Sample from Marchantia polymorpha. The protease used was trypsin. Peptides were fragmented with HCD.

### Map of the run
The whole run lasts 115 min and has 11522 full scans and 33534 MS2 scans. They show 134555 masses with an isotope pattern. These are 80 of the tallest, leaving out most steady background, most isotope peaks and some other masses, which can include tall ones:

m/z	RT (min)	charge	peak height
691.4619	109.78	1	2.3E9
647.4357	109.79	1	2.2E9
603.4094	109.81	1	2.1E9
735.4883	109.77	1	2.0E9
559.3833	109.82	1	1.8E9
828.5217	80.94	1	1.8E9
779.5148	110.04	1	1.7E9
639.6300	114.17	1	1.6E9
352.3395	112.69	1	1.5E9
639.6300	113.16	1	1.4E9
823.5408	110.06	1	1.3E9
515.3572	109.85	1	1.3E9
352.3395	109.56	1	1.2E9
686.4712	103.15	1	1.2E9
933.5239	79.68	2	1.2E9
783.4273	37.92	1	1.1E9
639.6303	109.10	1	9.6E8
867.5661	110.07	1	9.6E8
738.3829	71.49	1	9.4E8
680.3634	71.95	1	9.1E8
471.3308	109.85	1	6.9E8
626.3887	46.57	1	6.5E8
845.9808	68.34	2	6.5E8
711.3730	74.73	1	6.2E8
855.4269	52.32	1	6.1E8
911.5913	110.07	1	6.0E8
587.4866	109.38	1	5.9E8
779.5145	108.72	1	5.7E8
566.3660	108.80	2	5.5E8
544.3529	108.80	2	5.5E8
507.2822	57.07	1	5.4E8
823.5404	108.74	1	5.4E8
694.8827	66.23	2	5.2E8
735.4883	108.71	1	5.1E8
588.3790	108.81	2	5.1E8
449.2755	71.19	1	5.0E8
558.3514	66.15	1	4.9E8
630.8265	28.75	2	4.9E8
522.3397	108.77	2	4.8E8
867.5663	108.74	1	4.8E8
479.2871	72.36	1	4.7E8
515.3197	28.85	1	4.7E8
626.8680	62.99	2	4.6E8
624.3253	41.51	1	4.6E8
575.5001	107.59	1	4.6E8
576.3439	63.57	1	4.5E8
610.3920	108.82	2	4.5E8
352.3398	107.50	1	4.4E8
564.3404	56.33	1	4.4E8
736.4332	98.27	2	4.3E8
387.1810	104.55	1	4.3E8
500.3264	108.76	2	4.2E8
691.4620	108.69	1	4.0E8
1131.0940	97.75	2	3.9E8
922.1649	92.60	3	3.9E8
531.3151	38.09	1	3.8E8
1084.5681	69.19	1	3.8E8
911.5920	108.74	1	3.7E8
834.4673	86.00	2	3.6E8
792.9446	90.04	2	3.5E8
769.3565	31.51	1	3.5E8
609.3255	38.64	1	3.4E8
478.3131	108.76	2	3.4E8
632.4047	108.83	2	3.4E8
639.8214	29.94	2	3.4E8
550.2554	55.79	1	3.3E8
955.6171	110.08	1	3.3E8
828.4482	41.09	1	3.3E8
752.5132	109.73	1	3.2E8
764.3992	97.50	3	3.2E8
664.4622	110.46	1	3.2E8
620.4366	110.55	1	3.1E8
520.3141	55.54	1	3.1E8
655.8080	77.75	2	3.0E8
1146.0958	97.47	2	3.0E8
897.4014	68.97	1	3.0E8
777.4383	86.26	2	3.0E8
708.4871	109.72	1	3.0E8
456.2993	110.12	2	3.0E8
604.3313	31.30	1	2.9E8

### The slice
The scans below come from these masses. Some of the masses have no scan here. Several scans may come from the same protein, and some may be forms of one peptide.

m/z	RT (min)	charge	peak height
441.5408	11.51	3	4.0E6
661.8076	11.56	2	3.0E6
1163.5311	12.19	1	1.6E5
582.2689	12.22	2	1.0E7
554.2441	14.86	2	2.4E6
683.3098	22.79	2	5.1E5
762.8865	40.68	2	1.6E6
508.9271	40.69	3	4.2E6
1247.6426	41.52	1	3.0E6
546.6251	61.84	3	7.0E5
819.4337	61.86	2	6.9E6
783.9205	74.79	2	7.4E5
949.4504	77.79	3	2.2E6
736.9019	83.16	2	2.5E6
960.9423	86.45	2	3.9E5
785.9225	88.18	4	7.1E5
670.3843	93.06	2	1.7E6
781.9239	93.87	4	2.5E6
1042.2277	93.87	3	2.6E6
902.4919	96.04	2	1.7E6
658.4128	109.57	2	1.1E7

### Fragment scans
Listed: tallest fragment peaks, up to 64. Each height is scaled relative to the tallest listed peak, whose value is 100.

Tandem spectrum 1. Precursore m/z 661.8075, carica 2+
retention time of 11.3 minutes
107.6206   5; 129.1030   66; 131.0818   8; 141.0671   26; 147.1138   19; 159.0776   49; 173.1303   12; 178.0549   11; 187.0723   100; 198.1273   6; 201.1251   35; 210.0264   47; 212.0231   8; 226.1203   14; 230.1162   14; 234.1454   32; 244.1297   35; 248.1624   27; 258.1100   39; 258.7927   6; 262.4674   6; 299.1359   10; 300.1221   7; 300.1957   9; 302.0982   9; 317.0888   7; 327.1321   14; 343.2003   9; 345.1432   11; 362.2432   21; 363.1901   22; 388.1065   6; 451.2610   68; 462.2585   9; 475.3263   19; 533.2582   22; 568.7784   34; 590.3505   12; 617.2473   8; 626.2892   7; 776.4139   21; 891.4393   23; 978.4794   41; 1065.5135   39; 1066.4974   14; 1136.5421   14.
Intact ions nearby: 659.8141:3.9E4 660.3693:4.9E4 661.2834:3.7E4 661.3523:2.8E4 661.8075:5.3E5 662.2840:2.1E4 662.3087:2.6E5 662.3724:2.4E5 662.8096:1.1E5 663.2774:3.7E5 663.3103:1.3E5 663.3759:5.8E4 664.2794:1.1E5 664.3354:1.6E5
Candidate: ADASSDDADLKSK 99%
Protein: BAT2 N-terminal domain-containing protein (AXG93_4291s1000, A0A176VQG3)
Ion assignments: 147.1138: y1, 234.1454: y2, 362.2432: y3, 475.3263: y4, 590.3505: y5, 776.4139: y7, 891.4393: y8, 978.4794: y9, 1065.5135: y10, 533.2582: y10(2+), 1136.5421: y11, 568.7784: y11(2+), 626.2892: y12(2+), 187.0723: b2, 258.1100: b3, 345.1432: b4, 129.1030: y1-18, 327.1321: b4-18, 159.0776: a2, 230.1162: a3, 302.0982: DDA internal

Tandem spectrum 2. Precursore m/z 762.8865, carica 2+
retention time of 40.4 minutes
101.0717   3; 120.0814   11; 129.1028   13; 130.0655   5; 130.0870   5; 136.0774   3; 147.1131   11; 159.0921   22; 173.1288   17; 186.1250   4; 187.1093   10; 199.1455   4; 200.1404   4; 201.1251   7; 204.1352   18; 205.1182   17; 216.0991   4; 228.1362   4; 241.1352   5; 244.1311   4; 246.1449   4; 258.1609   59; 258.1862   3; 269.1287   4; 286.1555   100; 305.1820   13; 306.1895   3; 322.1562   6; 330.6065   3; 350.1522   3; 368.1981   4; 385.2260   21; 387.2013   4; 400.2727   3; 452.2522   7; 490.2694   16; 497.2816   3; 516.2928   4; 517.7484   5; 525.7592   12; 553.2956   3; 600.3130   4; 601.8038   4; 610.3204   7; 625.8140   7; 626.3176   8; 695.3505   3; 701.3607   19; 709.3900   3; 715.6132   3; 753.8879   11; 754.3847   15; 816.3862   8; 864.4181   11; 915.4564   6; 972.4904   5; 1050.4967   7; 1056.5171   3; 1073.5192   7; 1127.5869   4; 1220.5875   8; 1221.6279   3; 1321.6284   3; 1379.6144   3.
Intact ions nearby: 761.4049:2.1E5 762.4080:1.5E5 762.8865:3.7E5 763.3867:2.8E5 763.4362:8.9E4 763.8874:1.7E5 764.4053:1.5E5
Candidate: RLSGGESEVGTFTGK 99%
Protein: BAT2 N-terminal domain-containing protein (AXG93_4291s1000, A0A176VQG3)
Ion assignments: 147.1131: y1, 204.1352: y2, 305.1820: y3, 452.2522: y4, 553.2956: y5, 610.3204: y6, 709.3900: y7, 600.3130: b6, 816.3862: b8, 915.4564: b9, 972.4904: b10, 1073.5192: b11, 1220.5875: b12, 1321.6284: b13, 129.1028: y1-18, 130.0870: y1-17, 186.1250: y2-18, 187.1093: y2-17, 601.8038: b12-18(2+), 753.8879: p-18(2+), 754.3847: p-17(2+), 120.0814: imm(F)

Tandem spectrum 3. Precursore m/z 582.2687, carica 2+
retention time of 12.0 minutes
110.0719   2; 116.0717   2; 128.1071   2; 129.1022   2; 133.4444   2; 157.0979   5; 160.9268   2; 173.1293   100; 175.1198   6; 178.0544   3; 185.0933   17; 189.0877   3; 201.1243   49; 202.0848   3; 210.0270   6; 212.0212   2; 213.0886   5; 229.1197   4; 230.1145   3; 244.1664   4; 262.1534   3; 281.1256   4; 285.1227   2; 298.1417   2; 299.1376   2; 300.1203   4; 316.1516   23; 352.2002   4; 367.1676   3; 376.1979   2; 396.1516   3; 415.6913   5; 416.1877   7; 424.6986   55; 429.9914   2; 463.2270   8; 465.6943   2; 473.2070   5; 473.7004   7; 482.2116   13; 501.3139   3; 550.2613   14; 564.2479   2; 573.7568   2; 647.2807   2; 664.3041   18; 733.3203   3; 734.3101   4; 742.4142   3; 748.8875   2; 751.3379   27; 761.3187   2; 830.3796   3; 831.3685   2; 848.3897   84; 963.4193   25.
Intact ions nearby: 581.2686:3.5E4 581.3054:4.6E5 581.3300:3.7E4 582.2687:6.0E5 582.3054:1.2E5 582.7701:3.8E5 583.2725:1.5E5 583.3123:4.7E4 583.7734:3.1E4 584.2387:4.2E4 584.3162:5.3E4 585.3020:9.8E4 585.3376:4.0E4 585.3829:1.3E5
Candidate: SLDPSNSSNSR 99%
Protein: BAT2 N-terminal domain-containing protein (AXG93_4291s1000, A0A176VQG3)
Ion assignments: 175.1198: y1, 262.1534: y2, 376.1979: y3, 463.2270: y4, 550.2613: y5, 664.3041: y6, 751.3379: y7, 848.3897: y8, 424.6986: y8(2+), 963.4193: y9, 482.2116: y9(2+), 201.1243: b2, 316.1516: b3, 647.2807: y6-17, 733.3203: y7-18, 734.3101: y7-17, 367.1676: y7-18(2+), 830.3796: y8-18, 831.3685: y8-17, 415.6913: y8-18(2+), 416.1877: y8-17(2+), 473.2070: y9-18(2+), 473.7004: y9-17(2+), 298.1417: b3-18, 173.1293: a2, 573.7568: p-17(2+), 157.0979: PS-28 internal, 185.0933: PS internal, 202.0848: SN internal, 213.0886: DP internal, 229.1197: LD internal, 281.1256: PSN-18 internal, 299.1376: PSN internal, 300.1203: DPS internal

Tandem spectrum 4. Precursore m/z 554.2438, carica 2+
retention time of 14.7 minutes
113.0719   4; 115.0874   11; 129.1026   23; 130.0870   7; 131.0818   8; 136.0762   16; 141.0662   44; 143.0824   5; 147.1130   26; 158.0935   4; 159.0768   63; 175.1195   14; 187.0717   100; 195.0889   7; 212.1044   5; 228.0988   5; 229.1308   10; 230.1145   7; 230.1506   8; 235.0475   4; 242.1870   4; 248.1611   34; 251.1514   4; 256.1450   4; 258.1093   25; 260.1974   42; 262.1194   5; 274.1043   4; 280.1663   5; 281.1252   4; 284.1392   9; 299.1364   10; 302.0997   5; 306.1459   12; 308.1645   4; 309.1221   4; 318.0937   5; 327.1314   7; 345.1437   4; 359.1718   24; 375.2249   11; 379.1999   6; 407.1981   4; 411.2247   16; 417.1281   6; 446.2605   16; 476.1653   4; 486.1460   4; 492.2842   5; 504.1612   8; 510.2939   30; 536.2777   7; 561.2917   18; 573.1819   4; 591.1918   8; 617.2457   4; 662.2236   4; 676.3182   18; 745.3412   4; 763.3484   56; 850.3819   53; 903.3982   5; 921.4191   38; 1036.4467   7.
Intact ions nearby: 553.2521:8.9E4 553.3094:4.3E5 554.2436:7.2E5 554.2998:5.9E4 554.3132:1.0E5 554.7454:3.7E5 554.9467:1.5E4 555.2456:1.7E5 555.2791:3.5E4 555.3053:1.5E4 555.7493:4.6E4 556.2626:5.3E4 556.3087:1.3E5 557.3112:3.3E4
Against scan 1, the neutral mass is about 215.13 Da lighter. Shared peaks include that scan's b2, b3, b4 and y1. Moved by the same mass: scan 1's y4 to 260.1974 (y2 here), y5 to 375.2249 (y3 here), y7 to 561.2917 (y5 here), y8 to 676.3182 (y6 here), y9 to 763.3484 (y7 here).
Candidate: ADASSDDADLK 99%
Protein: BAT2 N-terminal domain-containing protein (AXG93_4291s1000, A0A176VQG3)
Ion assignments: 147.1130: y1, 260.1974: y2, 375.2249: y3, 446.2605: y4, 561.2917: y5, 676.3182: y6, 763.3484: y7, 850.3819: y8, 921.4191: y9, 1036.4467: y10, 187.0717: b2, 258.1093: b3, 345.1437: b4, 662.2236: b7, 129.1026: y1-18, 130.0870: y1-17, 242.1870: y2-18, 745.3412: y7-18, 327.1314: b4-18, 159.0768: a2, 230.1145: a3, 274.1043: DAS internal, 302.0997: DDA internal, 318.0937: SDD internal, 417.1281: DDAD internal

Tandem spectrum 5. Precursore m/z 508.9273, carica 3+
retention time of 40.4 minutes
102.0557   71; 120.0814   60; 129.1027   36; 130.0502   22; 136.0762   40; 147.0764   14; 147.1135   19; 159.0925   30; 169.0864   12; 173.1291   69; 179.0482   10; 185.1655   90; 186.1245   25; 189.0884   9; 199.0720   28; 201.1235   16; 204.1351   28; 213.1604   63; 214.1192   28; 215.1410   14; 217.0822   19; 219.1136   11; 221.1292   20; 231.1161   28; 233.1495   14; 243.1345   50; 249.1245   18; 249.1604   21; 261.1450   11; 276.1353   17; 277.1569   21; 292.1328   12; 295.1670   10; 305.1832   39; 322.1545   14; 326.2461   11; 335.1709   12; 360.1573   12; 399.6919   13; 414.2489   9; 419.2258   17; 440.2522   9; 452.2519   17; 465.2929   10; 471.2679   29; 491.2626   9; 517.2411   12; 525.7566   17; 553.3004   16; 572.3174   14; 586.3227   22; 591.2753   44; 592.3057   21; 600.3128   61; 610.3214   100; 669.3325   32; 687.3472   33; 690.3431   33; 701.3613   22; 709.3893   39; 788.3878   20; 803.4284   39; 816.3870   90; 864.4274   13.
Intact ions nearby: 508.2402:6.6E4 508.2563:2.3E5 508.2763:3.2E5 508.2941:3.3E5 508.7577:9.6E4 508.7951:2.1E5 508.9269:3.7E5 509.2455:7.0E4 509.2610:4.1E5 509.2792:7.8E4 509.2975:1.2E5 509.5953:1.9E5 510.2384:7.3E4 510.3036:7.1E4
The same neutral mass as scan 2, in a different charge state and at about the same time. Shared peaks include that scan's b8, y1, y2, y3, y4, y5, y6 and y7.
Candidate: RLSGGESEVGTFTGK 99%
Protein: BAT2 N-terminal domain-containing protein (AXG93_4291s1000, A0A176VQG3)
Ion assignments: 147.1135: y1, 204.1351: y2, 305.1832: y3, 452.2519: y4, 553.3004: y5, 277.1569: y5(2+), 610.3214: y6, 709.3893: y7, 414.2489: b4, 471.2679: b5, 600.3128: b6, 687.3472: b7, 816.3870: b8, 129.1027: y1-18, 186.1245: y2-18, 592.3057: y6-18, 669.3325: b7-18, 335.1709: b7-18(2+), 399.6919: b8-18(2+), 572.3174: a6, 788.3878: a8, 102.0557: imm(E), 120.0814: imm(F)

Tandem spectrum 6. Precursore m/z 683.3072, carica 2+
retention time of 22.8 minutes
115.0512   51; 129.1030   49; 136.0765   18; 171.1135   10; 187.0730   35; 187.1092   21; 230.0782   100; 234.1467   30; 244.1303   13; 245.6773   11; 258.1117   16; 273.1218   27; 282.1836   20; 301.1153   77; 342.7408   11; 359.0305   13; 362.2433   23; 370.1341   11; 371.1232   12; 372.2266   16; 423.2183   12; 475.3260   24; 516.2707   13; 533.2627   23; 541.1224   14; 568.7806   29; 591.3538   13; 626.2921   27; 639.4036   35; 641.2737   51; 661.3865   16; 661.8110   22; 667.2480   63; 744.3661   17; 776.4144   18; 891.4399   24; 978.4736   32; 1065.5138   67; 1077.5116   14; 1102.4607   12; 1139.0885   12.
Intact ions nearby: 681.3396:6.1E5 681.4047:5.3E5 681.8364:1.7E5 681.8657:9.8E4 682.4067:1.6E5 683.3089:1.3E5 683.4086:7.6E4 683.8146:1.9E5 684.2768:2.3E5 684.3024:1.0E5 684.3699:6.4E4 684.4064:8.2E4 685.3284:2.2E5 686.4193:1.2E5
Relative to scan 1, this peptide measures about 43.00 Da heavier. Shared peaks include scan 1's y4, y7, y8, y9, y10, y10(2+), y11(2+) and y12(2+). Shifted by that mass: that scan's b2 to 230.0782, b3 to 301.1153.
Candidate: [Carbamyl]-ADASSDDADLKSK 85%
Protein: BAT2 N-terminal domain-containing protein (AXG93_4291s1000, A0A176VQG3)
Ion assignments: 234.1467: y2, 362.2433: y3, 475.3260: y4, 661.3865: y6, 776.4144: y7, 891.4399: y8, 978.4736: y9, 1065.5138: y10, 533.2627: y10(2+), 568.7806: y11(2+), 626.2921: y12(2+), 115.0512: b1, 230.0782: b2, 301.1153: b3, 129.1030: y1-18, 370.1341: b4-18, 273.1218: a3, 187.0730: DA internal

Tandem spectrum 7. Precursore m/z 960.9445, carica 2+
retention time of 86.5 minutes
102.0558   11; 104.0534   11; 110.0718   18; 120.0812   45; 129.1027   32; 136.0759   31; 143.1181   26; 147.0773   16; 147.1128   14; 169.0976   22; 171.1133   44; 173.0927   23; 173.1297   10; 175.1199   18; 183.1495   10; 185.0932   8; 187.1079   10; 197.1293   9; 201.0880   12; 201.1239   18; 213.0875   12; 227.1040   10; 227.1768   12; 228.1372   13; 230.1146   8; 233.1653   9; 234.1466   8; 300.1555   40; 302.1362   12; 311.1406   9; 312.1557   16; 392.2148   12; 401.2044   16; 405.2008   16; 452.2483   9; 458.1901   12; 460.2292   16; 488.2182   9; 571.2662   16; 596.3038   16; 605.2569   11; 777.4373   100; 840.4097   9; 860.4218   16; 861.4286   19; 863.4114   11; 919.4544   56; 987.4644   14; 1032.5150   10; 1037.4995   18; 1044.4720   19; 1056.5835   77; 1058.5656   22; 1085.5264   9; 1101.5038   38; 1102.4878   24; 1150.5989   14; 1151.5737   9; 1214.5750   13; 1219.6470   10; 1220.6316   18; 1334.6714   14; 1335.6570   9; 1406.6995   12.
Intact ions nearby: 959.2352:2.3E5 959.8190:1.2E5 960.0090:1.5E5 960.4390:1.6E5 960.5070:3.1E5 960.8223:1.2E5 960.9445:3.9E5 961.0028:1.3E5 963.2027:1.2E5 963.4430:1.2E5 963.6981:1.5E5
Candidate: GLEMGSMLGGPM[Oxidation]FGFGTSK at M+1 99%
Protein: BAT2 N-terminal domain-containing protein (AXG93_4291s1000, A0A176VQG3)
Ion assignments: 147.1128: y1, 234.1466: y2, 392.2148: y4, 596.3038: y6, 987.4644: y9, 1044.4720: y10, 1101.5038: y11, 1214.5750: y12, 171.1133: b2, 300.1555: b3, 488.2182: b5, 129.1027: y1-18, 1037.4995: y11-64, 143.1181: a2, 102.0558: imm(E), 104.0534: imm(M), 120.0812: imm(F)

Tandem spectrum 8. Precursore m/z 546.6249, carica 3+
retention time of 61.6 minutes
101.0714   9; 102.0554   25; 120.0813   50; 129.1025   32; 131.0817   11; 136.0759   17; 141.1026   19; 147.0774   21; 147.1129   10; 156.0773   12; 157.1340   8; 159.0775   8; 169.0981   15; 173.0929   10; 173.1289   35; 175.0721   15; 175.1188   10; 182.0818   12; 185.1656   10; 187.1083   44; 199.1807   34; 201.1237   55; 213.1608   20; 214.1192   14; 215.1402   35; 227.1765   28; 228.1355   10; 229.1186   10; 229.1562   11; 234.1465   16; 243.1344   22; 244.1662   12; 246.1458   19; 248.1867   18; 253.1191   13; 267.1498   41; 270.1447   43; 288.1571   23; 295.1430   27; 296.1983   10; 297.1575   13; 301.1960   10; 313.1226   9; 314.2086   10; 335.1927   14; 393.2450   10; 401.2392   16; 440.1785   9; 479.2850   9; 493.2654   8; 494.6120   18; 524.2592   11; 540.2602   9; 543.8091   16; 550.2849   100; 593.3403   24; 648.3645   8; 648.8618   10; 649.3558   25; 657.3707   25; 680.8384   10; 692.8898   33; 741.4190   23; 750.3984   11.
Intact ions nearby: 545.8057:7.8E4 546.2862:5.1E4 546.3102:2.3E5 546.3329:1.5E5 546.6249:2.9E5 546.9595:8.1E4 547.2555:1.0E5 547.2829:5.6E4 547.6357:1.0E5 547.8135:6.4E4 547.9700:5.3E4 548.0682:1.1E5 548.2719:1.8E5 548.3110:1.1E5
Candidate: SSLLLESGTTVGSATSK 99%
Protein: BAT2 N-terminal domain-containing protein (AXG93_4291s1000, A0A176VQG3)
Ion assignments: 147.1129: y1, 234.1465: y2, 335.1927: y3, 493.2654: y5, 550.2849: y6, 649.3558: y7, 750.3984: y8, 175.0721: b2, 288.1571: b3, 401.2392: b4, 129.1025: y1-18, 270.1447: b3-18, 147.0774: a2, 296.1983: SLL-18 internal, 314.2086: SLL internal, 102.0554: imm(E)

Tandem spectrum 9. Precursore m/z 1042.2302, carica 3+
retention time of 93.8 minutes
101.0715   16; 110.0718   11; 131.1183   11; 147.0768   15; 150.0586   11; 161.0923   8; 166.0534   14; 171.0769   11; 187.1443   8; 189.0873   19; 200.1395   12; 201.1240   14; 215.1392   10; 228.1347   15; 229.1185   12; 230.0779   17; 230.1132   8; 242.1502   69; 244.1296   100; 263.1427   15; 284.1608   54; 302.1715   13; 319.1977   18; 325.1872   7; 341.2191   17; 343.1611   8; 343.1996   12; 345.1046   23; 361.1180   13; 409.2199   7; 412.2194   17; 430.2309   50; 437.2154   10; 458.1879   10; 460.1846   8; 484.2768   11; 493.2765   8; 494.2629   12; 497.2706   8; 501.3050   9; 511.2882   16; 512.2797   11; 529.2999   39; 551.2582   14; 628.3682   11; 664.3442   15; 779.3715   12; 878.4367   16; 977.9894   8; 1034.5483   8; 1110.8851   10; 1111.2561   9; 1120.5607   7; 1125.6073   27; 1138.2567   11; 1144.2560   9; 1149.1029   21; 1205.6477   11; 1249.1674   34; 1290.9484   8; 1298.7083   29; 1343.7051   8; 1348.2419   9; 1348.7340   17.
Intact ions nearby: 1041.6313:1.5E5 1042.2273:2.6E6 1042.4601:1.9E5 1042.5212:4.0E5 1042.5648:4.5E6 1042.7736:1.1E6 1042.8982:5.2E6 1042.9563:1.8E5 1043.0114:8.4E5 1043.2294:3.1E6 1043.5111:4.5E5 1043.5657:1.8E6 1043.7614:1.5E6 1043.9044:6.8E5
Candidate: STLQVVSLTQIQLEEAMKPVRFEGPVPQ 99%
Protein: BAT2 N-terminal domain-containing protein (AXG93_4291s1000, A0A176VQG3)
Ion assignments: 147.0768: y1, 244.1296: y2, 343.1996: y3, 497.2706: y5, 1125.6073: y10, 1034.5483: y18(2+), 1149.1029: y20(2+), 1205.6477: y21(2+), 1249.1674: y22(2+), 1348.2419: y24(2+), 189.0873: b2, 302.1715: b3, 430.2309: b4, 529.2999: b5, 628.3682: b6, 325.1872: y3-18, 171.0769: b2-18, 284.1608: b3-18, 412.2194: b4-18, 511.2882: b5-18, 161.0923: a2, 501.3050: a5, 187.1443: TL-28 internal, 200.1395: QV-28 internal, 201.1240: SL internal, 215.1392: TL internal, 228.1347: QV internal, 230.1132: TQ internal, 242.1502: LQ internal, 341.2191: LQV internal, 484.2768: IQLE internal, 101.0715: imm(Q), 1348.7340: y24(2+) M+1

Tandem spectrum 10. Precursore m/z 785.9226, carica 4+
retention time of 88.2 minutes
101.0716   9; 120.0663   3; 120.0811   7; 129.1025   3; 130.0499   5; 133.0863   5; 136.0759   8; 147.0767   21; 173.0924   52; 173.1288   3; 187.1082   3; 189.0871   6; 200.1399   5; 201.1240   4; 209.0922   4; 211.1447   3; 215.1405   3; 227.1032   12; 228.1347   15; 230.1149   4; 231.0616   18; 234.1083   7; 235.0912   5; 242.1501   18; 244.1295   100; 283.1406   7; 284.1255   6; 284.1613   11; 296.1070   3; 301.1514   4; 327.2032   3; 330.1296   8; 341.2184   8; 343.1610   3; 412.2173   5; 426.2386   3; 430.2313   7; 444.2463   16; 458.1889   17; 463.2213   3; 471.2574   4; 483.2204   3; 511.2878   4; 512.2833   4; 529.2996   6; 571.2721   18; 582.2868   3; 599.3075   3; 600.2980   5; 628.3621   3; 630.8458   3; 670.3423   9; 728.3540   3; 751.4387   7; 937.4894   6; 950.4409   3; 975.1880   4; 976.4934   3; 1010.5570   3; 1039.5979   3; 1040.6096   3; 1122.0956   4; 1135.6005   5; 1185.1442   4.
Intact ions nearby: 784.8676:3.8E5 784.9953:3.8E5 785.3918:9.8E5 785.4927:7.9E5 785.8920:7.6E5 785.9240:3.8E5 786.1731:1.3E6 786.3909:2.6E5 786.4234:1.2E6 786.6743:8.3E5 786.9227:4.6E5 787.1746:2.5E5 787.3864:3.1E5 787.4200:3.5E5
Against scan 9, this peptide measures about 15.99 Da heavier. Shared peaks include that scan's b2, b4, b5, b6, y1 and y2.
Candidate: STLQVVSLTQIQLEEAM[Oxidation]KPVRFEGPVPQ 60%
Protein: BAT2 N-terminal domain-containing protein (AXG93_4291s1000, A0A176VQG3), if the peptide is right
Ion assignments: 147.0767: y1, 244.1295: y2, 189.0871: b2, 430.2313: b4, 529.2996: b5, 628.3621: b6, 130.0499: y1-17, 227.1032: y2-17, 284.1613: b3-18, 412.2173: b4-18, 511.2878: b5-18, 284.1255: EGP internal, 327.2032: QVV internal, 330.1296: EEA internal, 341.2184: LQV internal, 471.2574: TQIQ internal, 101.0716: imm(Q), 120.0811: imm(F)

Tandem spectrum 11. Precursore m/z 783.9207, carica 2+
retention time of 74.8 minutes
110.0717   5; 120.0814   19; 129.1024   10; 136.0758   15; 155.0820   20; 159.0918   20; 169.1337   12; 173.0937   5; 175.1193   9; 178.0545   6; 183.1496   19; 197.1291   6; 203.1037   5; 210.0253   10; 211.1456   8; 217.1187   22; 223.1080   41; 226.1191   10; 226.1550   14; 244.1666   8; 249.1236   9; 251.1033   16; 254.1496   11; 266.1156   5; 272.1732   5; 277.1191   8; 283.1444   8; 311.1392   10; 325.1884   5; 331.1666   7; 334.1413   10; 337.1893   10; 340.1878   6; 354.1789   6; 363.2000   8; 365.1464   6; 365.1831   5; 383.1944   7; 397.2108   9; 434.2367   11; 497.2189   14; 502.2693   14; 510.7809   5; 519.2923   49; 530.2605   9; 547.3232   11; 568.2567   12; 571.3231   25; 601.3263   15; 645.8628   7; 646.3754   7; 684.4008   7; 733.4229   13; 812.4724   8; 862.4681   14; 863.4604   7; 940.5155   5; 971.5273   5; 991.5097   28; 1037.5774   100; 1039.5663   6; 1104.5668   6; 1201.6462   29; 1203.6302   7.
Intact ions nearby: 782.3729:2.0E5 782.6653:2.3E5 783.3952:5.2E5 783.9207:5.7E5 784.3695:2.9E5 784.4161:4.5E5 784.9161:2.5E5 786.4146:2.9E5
Candidate: FEGPVPQQLPLGER 99%
Protein: BAT2 N-terminal domain-containing protein (AXG93_4291s1000, A0A176VQG3)
Ion assignments: 175.1193: y1, 571.3231: y5, 684.4008: y6, 812.4724: y7, 940.5155: y8, 1037.5774: y9, 519.2923: y9(2+), 645.8628: y12(2+), 277.1191: b2, 334.1413: b3, 530.2605: b5, 510.7809: y9-17(2+), 249.1236: a2, 502.2693: a5, 254.1496: GPV internal, 325.1884: VPQ internal, 354.1789: PQQ internal, 383.1944: EGPV internal, 397.2108: PLGE internal, 120.0814: imm(F)
Probable second peptide in the scan: SYNPIEESVLATSR, charge 2, m/z 783.39; its peaks: 251.1033: b2, 363.2000: y3, 365.1464: b3, 434.2367: y4, 547.3232: y5, 733.4229: y7, 862.4681: y8, 991.5097: y9, 1201.6462: y11

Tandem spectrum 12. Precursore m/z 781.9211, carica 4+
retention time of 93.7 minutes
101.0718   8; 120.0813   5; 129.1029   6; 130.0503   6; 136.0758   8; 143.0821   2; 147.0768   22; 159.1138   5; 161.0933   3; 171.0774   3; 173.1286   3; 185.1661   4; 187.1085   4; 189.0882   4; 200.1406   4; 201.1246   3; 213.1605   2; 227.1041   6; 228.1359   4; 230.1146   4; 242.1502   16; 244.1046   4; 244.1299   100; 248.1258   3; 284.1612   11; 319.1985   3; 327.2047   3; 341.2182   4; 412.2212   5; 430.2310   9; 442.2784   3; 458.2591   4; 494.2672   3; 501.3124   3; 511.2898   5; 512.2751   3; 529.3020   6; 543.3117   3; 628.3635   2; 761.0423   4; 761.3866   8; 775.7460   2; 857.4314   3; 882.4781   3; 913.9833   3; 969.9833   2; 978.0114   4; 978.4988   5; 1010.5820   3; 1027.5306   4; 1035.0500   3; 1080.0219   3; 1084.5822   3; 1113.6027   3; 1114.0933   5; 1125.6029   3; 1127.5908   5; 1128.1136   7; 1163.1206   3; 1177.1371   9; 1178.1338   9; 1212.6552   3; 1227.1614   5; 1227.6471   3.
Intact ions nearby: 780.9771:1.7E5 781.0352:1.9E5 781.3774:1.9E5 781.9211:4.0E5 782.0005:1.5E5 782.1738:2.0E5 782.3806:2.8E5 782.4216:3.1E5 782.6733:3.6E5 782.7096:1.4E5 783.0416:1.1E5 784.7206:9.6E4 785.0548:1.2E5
Same neutral mass as scan 9, at another charge and at about the same time. The peaks in common include scan 9's b2, b4, b5, b6, y1, y2 and y10.
Candidate: STLQVVSLTQIQLEEAMKPVRFEGPVPQ 90%
Protein: BAT2 N-terminal domain-containing protein (AXG93_4291s1000, A0A176VQG3)
Ion assignments: 147.0768: y1, 244.1299: y2, 1125.6029: y10, 857.4314: y15(2+), 913.9833: y16(2+), 978.0114: y17(2+), 189.0882: b2, 430.2310: b4, 529.3020: b5, 628.3635: b6, 130.0503: y1-17, 227.1041: y2-17, 171.0774: b2-18, 284.1612: b3-18, 412.2212: b4-18, 511.2898: b5-18, 512.2751: b5-17, 161.0933: a2, 159.1138: VS-28 internal, 173.1286: SL-28 internal, 187.1085: VS internal, 200.1406: QV-28 internal, 201.1246: SL internal, 228.1359: QV internal, 230.1146: TQ internal, 242.1502: LQ internal, 327.2047: QVV internal, 341.2182: LQV internal, 101.0718: imm(Q), 120.0813: imm(F)

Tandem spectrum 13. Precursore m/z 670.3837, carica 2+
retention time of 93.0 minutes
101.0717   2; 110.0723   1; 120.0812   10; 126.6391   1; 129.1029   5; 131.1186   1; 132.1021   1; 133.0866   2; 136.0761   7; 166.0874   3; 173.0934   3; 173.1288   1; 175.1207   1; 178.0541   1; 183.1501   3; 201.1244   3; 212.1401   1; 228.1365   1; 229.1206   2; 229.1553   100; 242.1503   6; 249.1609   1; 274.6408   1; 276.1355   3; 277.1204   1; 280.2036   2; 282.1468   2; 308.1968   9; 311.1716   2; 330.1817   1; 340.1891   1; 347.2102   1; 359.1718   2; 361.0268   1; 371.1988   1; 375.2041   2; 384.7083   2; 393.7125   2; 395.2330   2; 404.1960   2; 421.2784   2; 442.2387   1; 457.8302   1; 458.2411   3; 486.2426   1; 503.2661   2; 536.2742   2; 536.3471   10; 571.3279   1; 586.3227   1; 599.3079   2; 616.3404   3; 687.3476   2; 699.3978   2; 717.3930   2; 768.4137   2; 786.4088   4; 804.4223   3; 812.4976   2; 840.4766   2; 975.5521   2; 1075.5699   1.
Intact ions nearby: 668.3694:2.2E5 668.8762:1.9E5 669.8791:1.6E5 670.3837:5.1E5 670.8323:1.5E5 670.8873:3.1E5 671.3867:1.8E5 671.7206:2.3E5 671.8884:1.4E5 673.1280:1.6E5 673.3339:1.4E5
Candidate: IQFGAVTSPPIPL 99%
Protein: BAT2 N-terminal domain-containing protein (AXG93_4291s1000, A0A176VQG3)
Ion assignments: 132.1021: y1, 229.1553: y2, 536.3471: y5, 242.1503: b2, 616.3404: b6, 717.3930: b7, 804.4223: b8, 421.2784: y4-18, 786.4088: b8-18, 173.1288: VT-28 internal, 201.1244: VT internal, 228.1365: GAV internal, 276.1355: QF internal, 282.1468: SPP internal, 308.1968: PPI internal, 375.2041: FGAV internal, 404.1960: QFGA internal, 101.0717: imm(Q), 120.0812: imm(F)

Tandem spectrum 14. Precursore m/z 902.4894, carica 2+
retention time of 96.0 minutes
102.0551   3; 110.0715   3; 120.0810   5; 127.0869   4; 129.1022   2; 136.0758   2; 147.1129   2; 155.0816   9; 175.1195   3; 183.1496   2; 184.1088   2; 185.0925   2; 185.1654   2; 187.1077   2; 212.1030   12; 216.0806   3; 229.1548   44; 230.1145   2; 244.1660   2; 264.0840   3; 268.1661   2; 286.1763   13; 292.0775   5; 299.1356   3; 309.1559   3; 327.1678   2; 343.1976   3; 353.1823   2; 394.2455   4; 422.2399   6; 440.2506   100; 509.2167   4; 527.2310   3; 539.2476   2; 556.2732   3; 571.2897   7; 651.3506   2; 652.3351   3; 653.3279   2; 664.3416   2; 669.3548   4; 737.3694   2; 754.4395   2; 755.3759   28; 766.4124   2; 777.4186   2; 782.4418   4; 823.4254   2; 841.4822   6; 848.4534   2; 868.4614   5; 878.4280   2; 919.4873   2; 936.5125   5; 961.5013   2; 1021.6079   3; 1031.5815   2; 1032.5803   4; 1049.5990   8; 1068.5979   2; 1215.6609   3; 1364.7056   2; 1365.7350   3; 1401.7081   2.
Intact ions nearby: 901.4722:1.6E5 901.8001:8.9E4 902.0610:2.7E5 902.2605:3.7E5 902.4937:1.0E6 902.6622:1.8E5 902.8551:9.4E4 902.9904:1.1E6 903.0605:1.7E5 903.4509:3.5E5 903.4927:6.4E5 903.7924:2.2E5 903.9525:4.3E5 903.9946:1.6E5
Candidate: GPLPNSSGLLLPSMPGGPL 99%
Protein: BAT2 N-terminal domain-containing protein (AXG93_4291s1000, A0A176VQG3)
Ion assignments: 229.1548: y2, 286.1763: y3, 343.1976: y4, 440.2506: y5, 571.2897: y6, 755.3759: y8, 868.4614: y9, 155.0816: b2, 268.1661: b3, 653.3279: b7, 823.4254: b9, 936.5125: b10, 1049.5990: b11, 737.3694: y8-18, 919.4873: b10-17, 1031.5815: b11-18, 1032.5803: b11-17, 127.0869: a2, 1021.6079: a11, 184.1088: PN-28 internal, 185.0925: PS internal, 212.1030: PN internal, 299.1356: PNS internal, 309.1559: PGGP internal, 422.2399: PLPN internal, 527.2310: PSMPGG internal, 556.2732: PNSSGL internal

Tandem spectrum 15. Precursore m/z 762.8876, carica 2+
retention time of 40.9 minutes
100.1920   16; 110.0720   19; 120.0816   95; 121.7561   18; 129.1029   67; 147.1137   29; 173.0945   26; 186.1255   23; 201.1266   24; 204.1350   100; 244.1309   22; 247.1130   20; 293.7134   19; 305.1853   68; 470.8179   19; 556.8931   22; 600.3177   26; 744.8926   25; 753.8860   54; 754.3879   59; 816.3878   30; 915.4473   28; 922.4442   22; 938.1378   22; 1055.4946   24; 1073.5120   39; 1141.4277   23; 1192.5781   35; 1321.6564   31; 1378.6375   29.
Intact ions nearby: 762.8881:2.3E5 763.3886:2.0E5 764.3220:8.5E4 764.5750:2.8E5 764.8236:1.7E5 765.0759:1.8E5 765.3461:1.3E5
Same neutral mass as scan 5, at another charge. The peaks in common include that scan's b6, b8, y1, y2 and y3.
Candidate: RLSGGESEVGTFTGK 99%
Protein: BAT2 N-terminal domain-containing protein (AXG93_4291s1000, A0A176VQG3)
Ion assignments: 147.1137: y1, 204.1350: y2, 305.1853: y3, 600.3177: b6, 816.3878: b8, 915.4473: b9, 1073.5120: b11, 1321.6564: b13, 1378.6375: b14, 129.1029: y1-18, 186.1255: y2-18, 1055.4946: b11-18, 753.8860: p-18(2+), 754.3879: p-17(2+), 120.0816: imm(F)

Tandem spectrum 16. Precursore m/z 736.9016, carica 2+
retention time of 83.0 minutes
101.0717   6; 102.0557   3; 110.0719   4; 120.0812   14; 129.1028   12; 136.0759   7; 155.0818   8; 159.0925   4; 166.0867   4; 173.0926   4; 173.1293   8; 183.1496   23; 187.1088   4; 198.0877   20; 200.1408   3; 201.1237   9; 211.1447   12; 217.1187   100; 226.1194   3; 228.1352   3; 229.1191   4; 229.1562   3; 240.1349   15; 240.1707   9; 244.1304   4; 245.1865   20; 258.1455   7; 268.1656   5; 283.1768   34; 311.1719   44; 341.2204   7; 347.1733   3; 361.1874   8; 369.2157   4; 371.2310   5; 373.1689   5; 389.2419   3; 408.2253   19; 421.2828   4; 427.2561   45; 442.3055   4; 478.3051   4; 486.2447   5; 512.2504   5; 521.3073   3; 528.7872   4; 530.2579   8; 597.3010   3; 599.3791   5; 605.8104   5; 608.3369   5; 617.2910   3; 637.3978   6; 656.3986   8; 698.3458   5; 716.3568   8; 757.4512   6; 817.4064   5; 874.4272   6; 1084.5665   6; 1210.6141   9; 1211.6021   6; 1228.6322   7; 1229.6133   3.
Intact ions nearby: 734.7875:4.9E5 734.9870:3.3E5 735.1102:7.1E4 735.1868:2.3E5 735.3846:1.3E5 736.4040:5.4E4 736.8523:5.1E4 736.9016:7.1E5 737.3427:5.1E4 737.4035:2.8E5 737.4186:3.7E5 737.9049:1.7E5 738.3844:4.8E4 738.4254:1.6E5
Candidate: DKNTASVTGPIGSLL 98%
Protein: BAT2 N-terminal domain-containing protein (AXG93_4291s1000, A0A176VQG3)
Ion assignments: 245.1865: y2, 389.2419: y4, 599.3791: y6, 656.3986: y7, 757.4512: y8, 244.1304: b2, 530.2579: b5, 617.2910: b6, 716.3568: b7, 817.4064: b8, 874.4272: b9, 486.2447: b10(2+), 1084.5665: b11, 1228.6322: b13, 371.2310: y4-18, 226.1194: b2-18, 512.2504: b5-18, 698.3458: b7-18, 1210.6141: b13-18, 1211.6021: b13-17, 605.8104: b13-18(2+), 240.1349: ASV-18 internal, 258.1455: ASV internal, 268.1656: GPI internal, 369.2157: TGPI internal

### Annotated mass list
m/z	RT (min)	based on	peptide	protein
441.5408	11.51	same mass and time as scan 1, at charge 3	ADASSDDADLKSK	BAT2 N-terminal domain-containing protein (A0A176VQG3)
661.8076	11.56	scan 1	ADASSDDADLKSK	BAT2 N-terminal domain-containing protein (A0A176VQG3)
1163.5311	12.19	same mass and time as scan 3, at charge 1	SLDPSNSSNSR	BAT2 N-terminal domain-containing protein (A0A176VQG3)
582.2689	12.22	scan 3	SLDPSNSSNSR	BAT2 N-terminal domain-containing protein (A0A176VQG3)
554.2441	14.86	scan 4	ADASSDDADLK	BAT2 N-terminal domain-containing protein (A0A176VQG3)
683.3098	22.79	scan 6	[Carbamyl]-ADASSDDADLKSK	BAT2 N-terminal domain-containing protein (A0A176VQG3)
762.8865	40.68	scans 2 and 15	RLSGGESEVGTFTGK	BAT2 N-terminal domain-containing protein (A0A176VQG3)
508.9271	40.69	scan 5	RLSGGESEVGTFTGK	BAT2 N-terminal domain-containing protein (A0A176VQG3)
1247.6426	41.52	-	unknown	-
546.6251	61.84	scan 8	SSLLLESGTTVGSATSK	BAT2 N-terminal domain-containing protein (A0A176VQG3)
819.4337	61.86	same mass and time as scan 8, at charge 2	SSLLLESGTTVGSATSK	BAT2 N-terminal domain-containing protein (A0A176VQG3)
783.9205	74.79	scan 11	FEGPVPQQLPLGER	BAT2 N-terminal domain-containing protein (A0A176VQG3)
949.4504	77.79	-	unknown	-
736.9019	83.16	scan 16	DKNTASVTGPIGSLL	BAT2 N-terminal domain-containing protein (A0A176VQG3)
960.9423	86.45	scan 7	GLEMGSMLGGPM[Oxidation]FGFGTSK at M+1	BAT2 N-terminal domain-containing protein (A0A176VQG3)
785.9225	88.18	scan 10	STLQVVSLTQIQLEEAM[Oxidation]KPVRFEGPVPQ (uncertain)	BAT2 N-terminal domain-containing protein (A0A176VQG3), if the peptide is right
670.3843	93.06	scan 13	IQFGAVTSPPIPL	BAT2 N-terminal domain-containing protein (A0A176VQG3)
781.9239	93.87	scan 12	STLQVVSLTQIQLEEAMKPVRFEGPVPQ	BAT2 N-terminal domain-containing protein (A0A176VQG3)
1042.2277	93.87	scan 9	STLQVVSLTQIQLEEAMKPVRFEGPVPQ	BAT2 N-terminal domain-containing protein (A0A176VQG3)
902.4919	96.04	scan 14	GPLPNSSGLLLPSMPGGPL	BAT2 N-terminal domain-containing protein (A0A176VQG3)
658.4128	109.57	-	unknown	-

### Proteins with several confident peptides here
- Scans 1, 2, 3, 4, 5, 6, 7, 8, 9, 11, 12, 13, 14, 15 and 16: 11 peptides of BAT2 N-terminal domain-containing protein (AXG93_4291s1000, A0A176VQG3). These scans cover residues 2050-2060, 2156-2222, 2227-2239, 2261-2273, 2276-2290, 2418-2436 and 2440-2458 of its 2921 residues. Scan 10 may belong here too.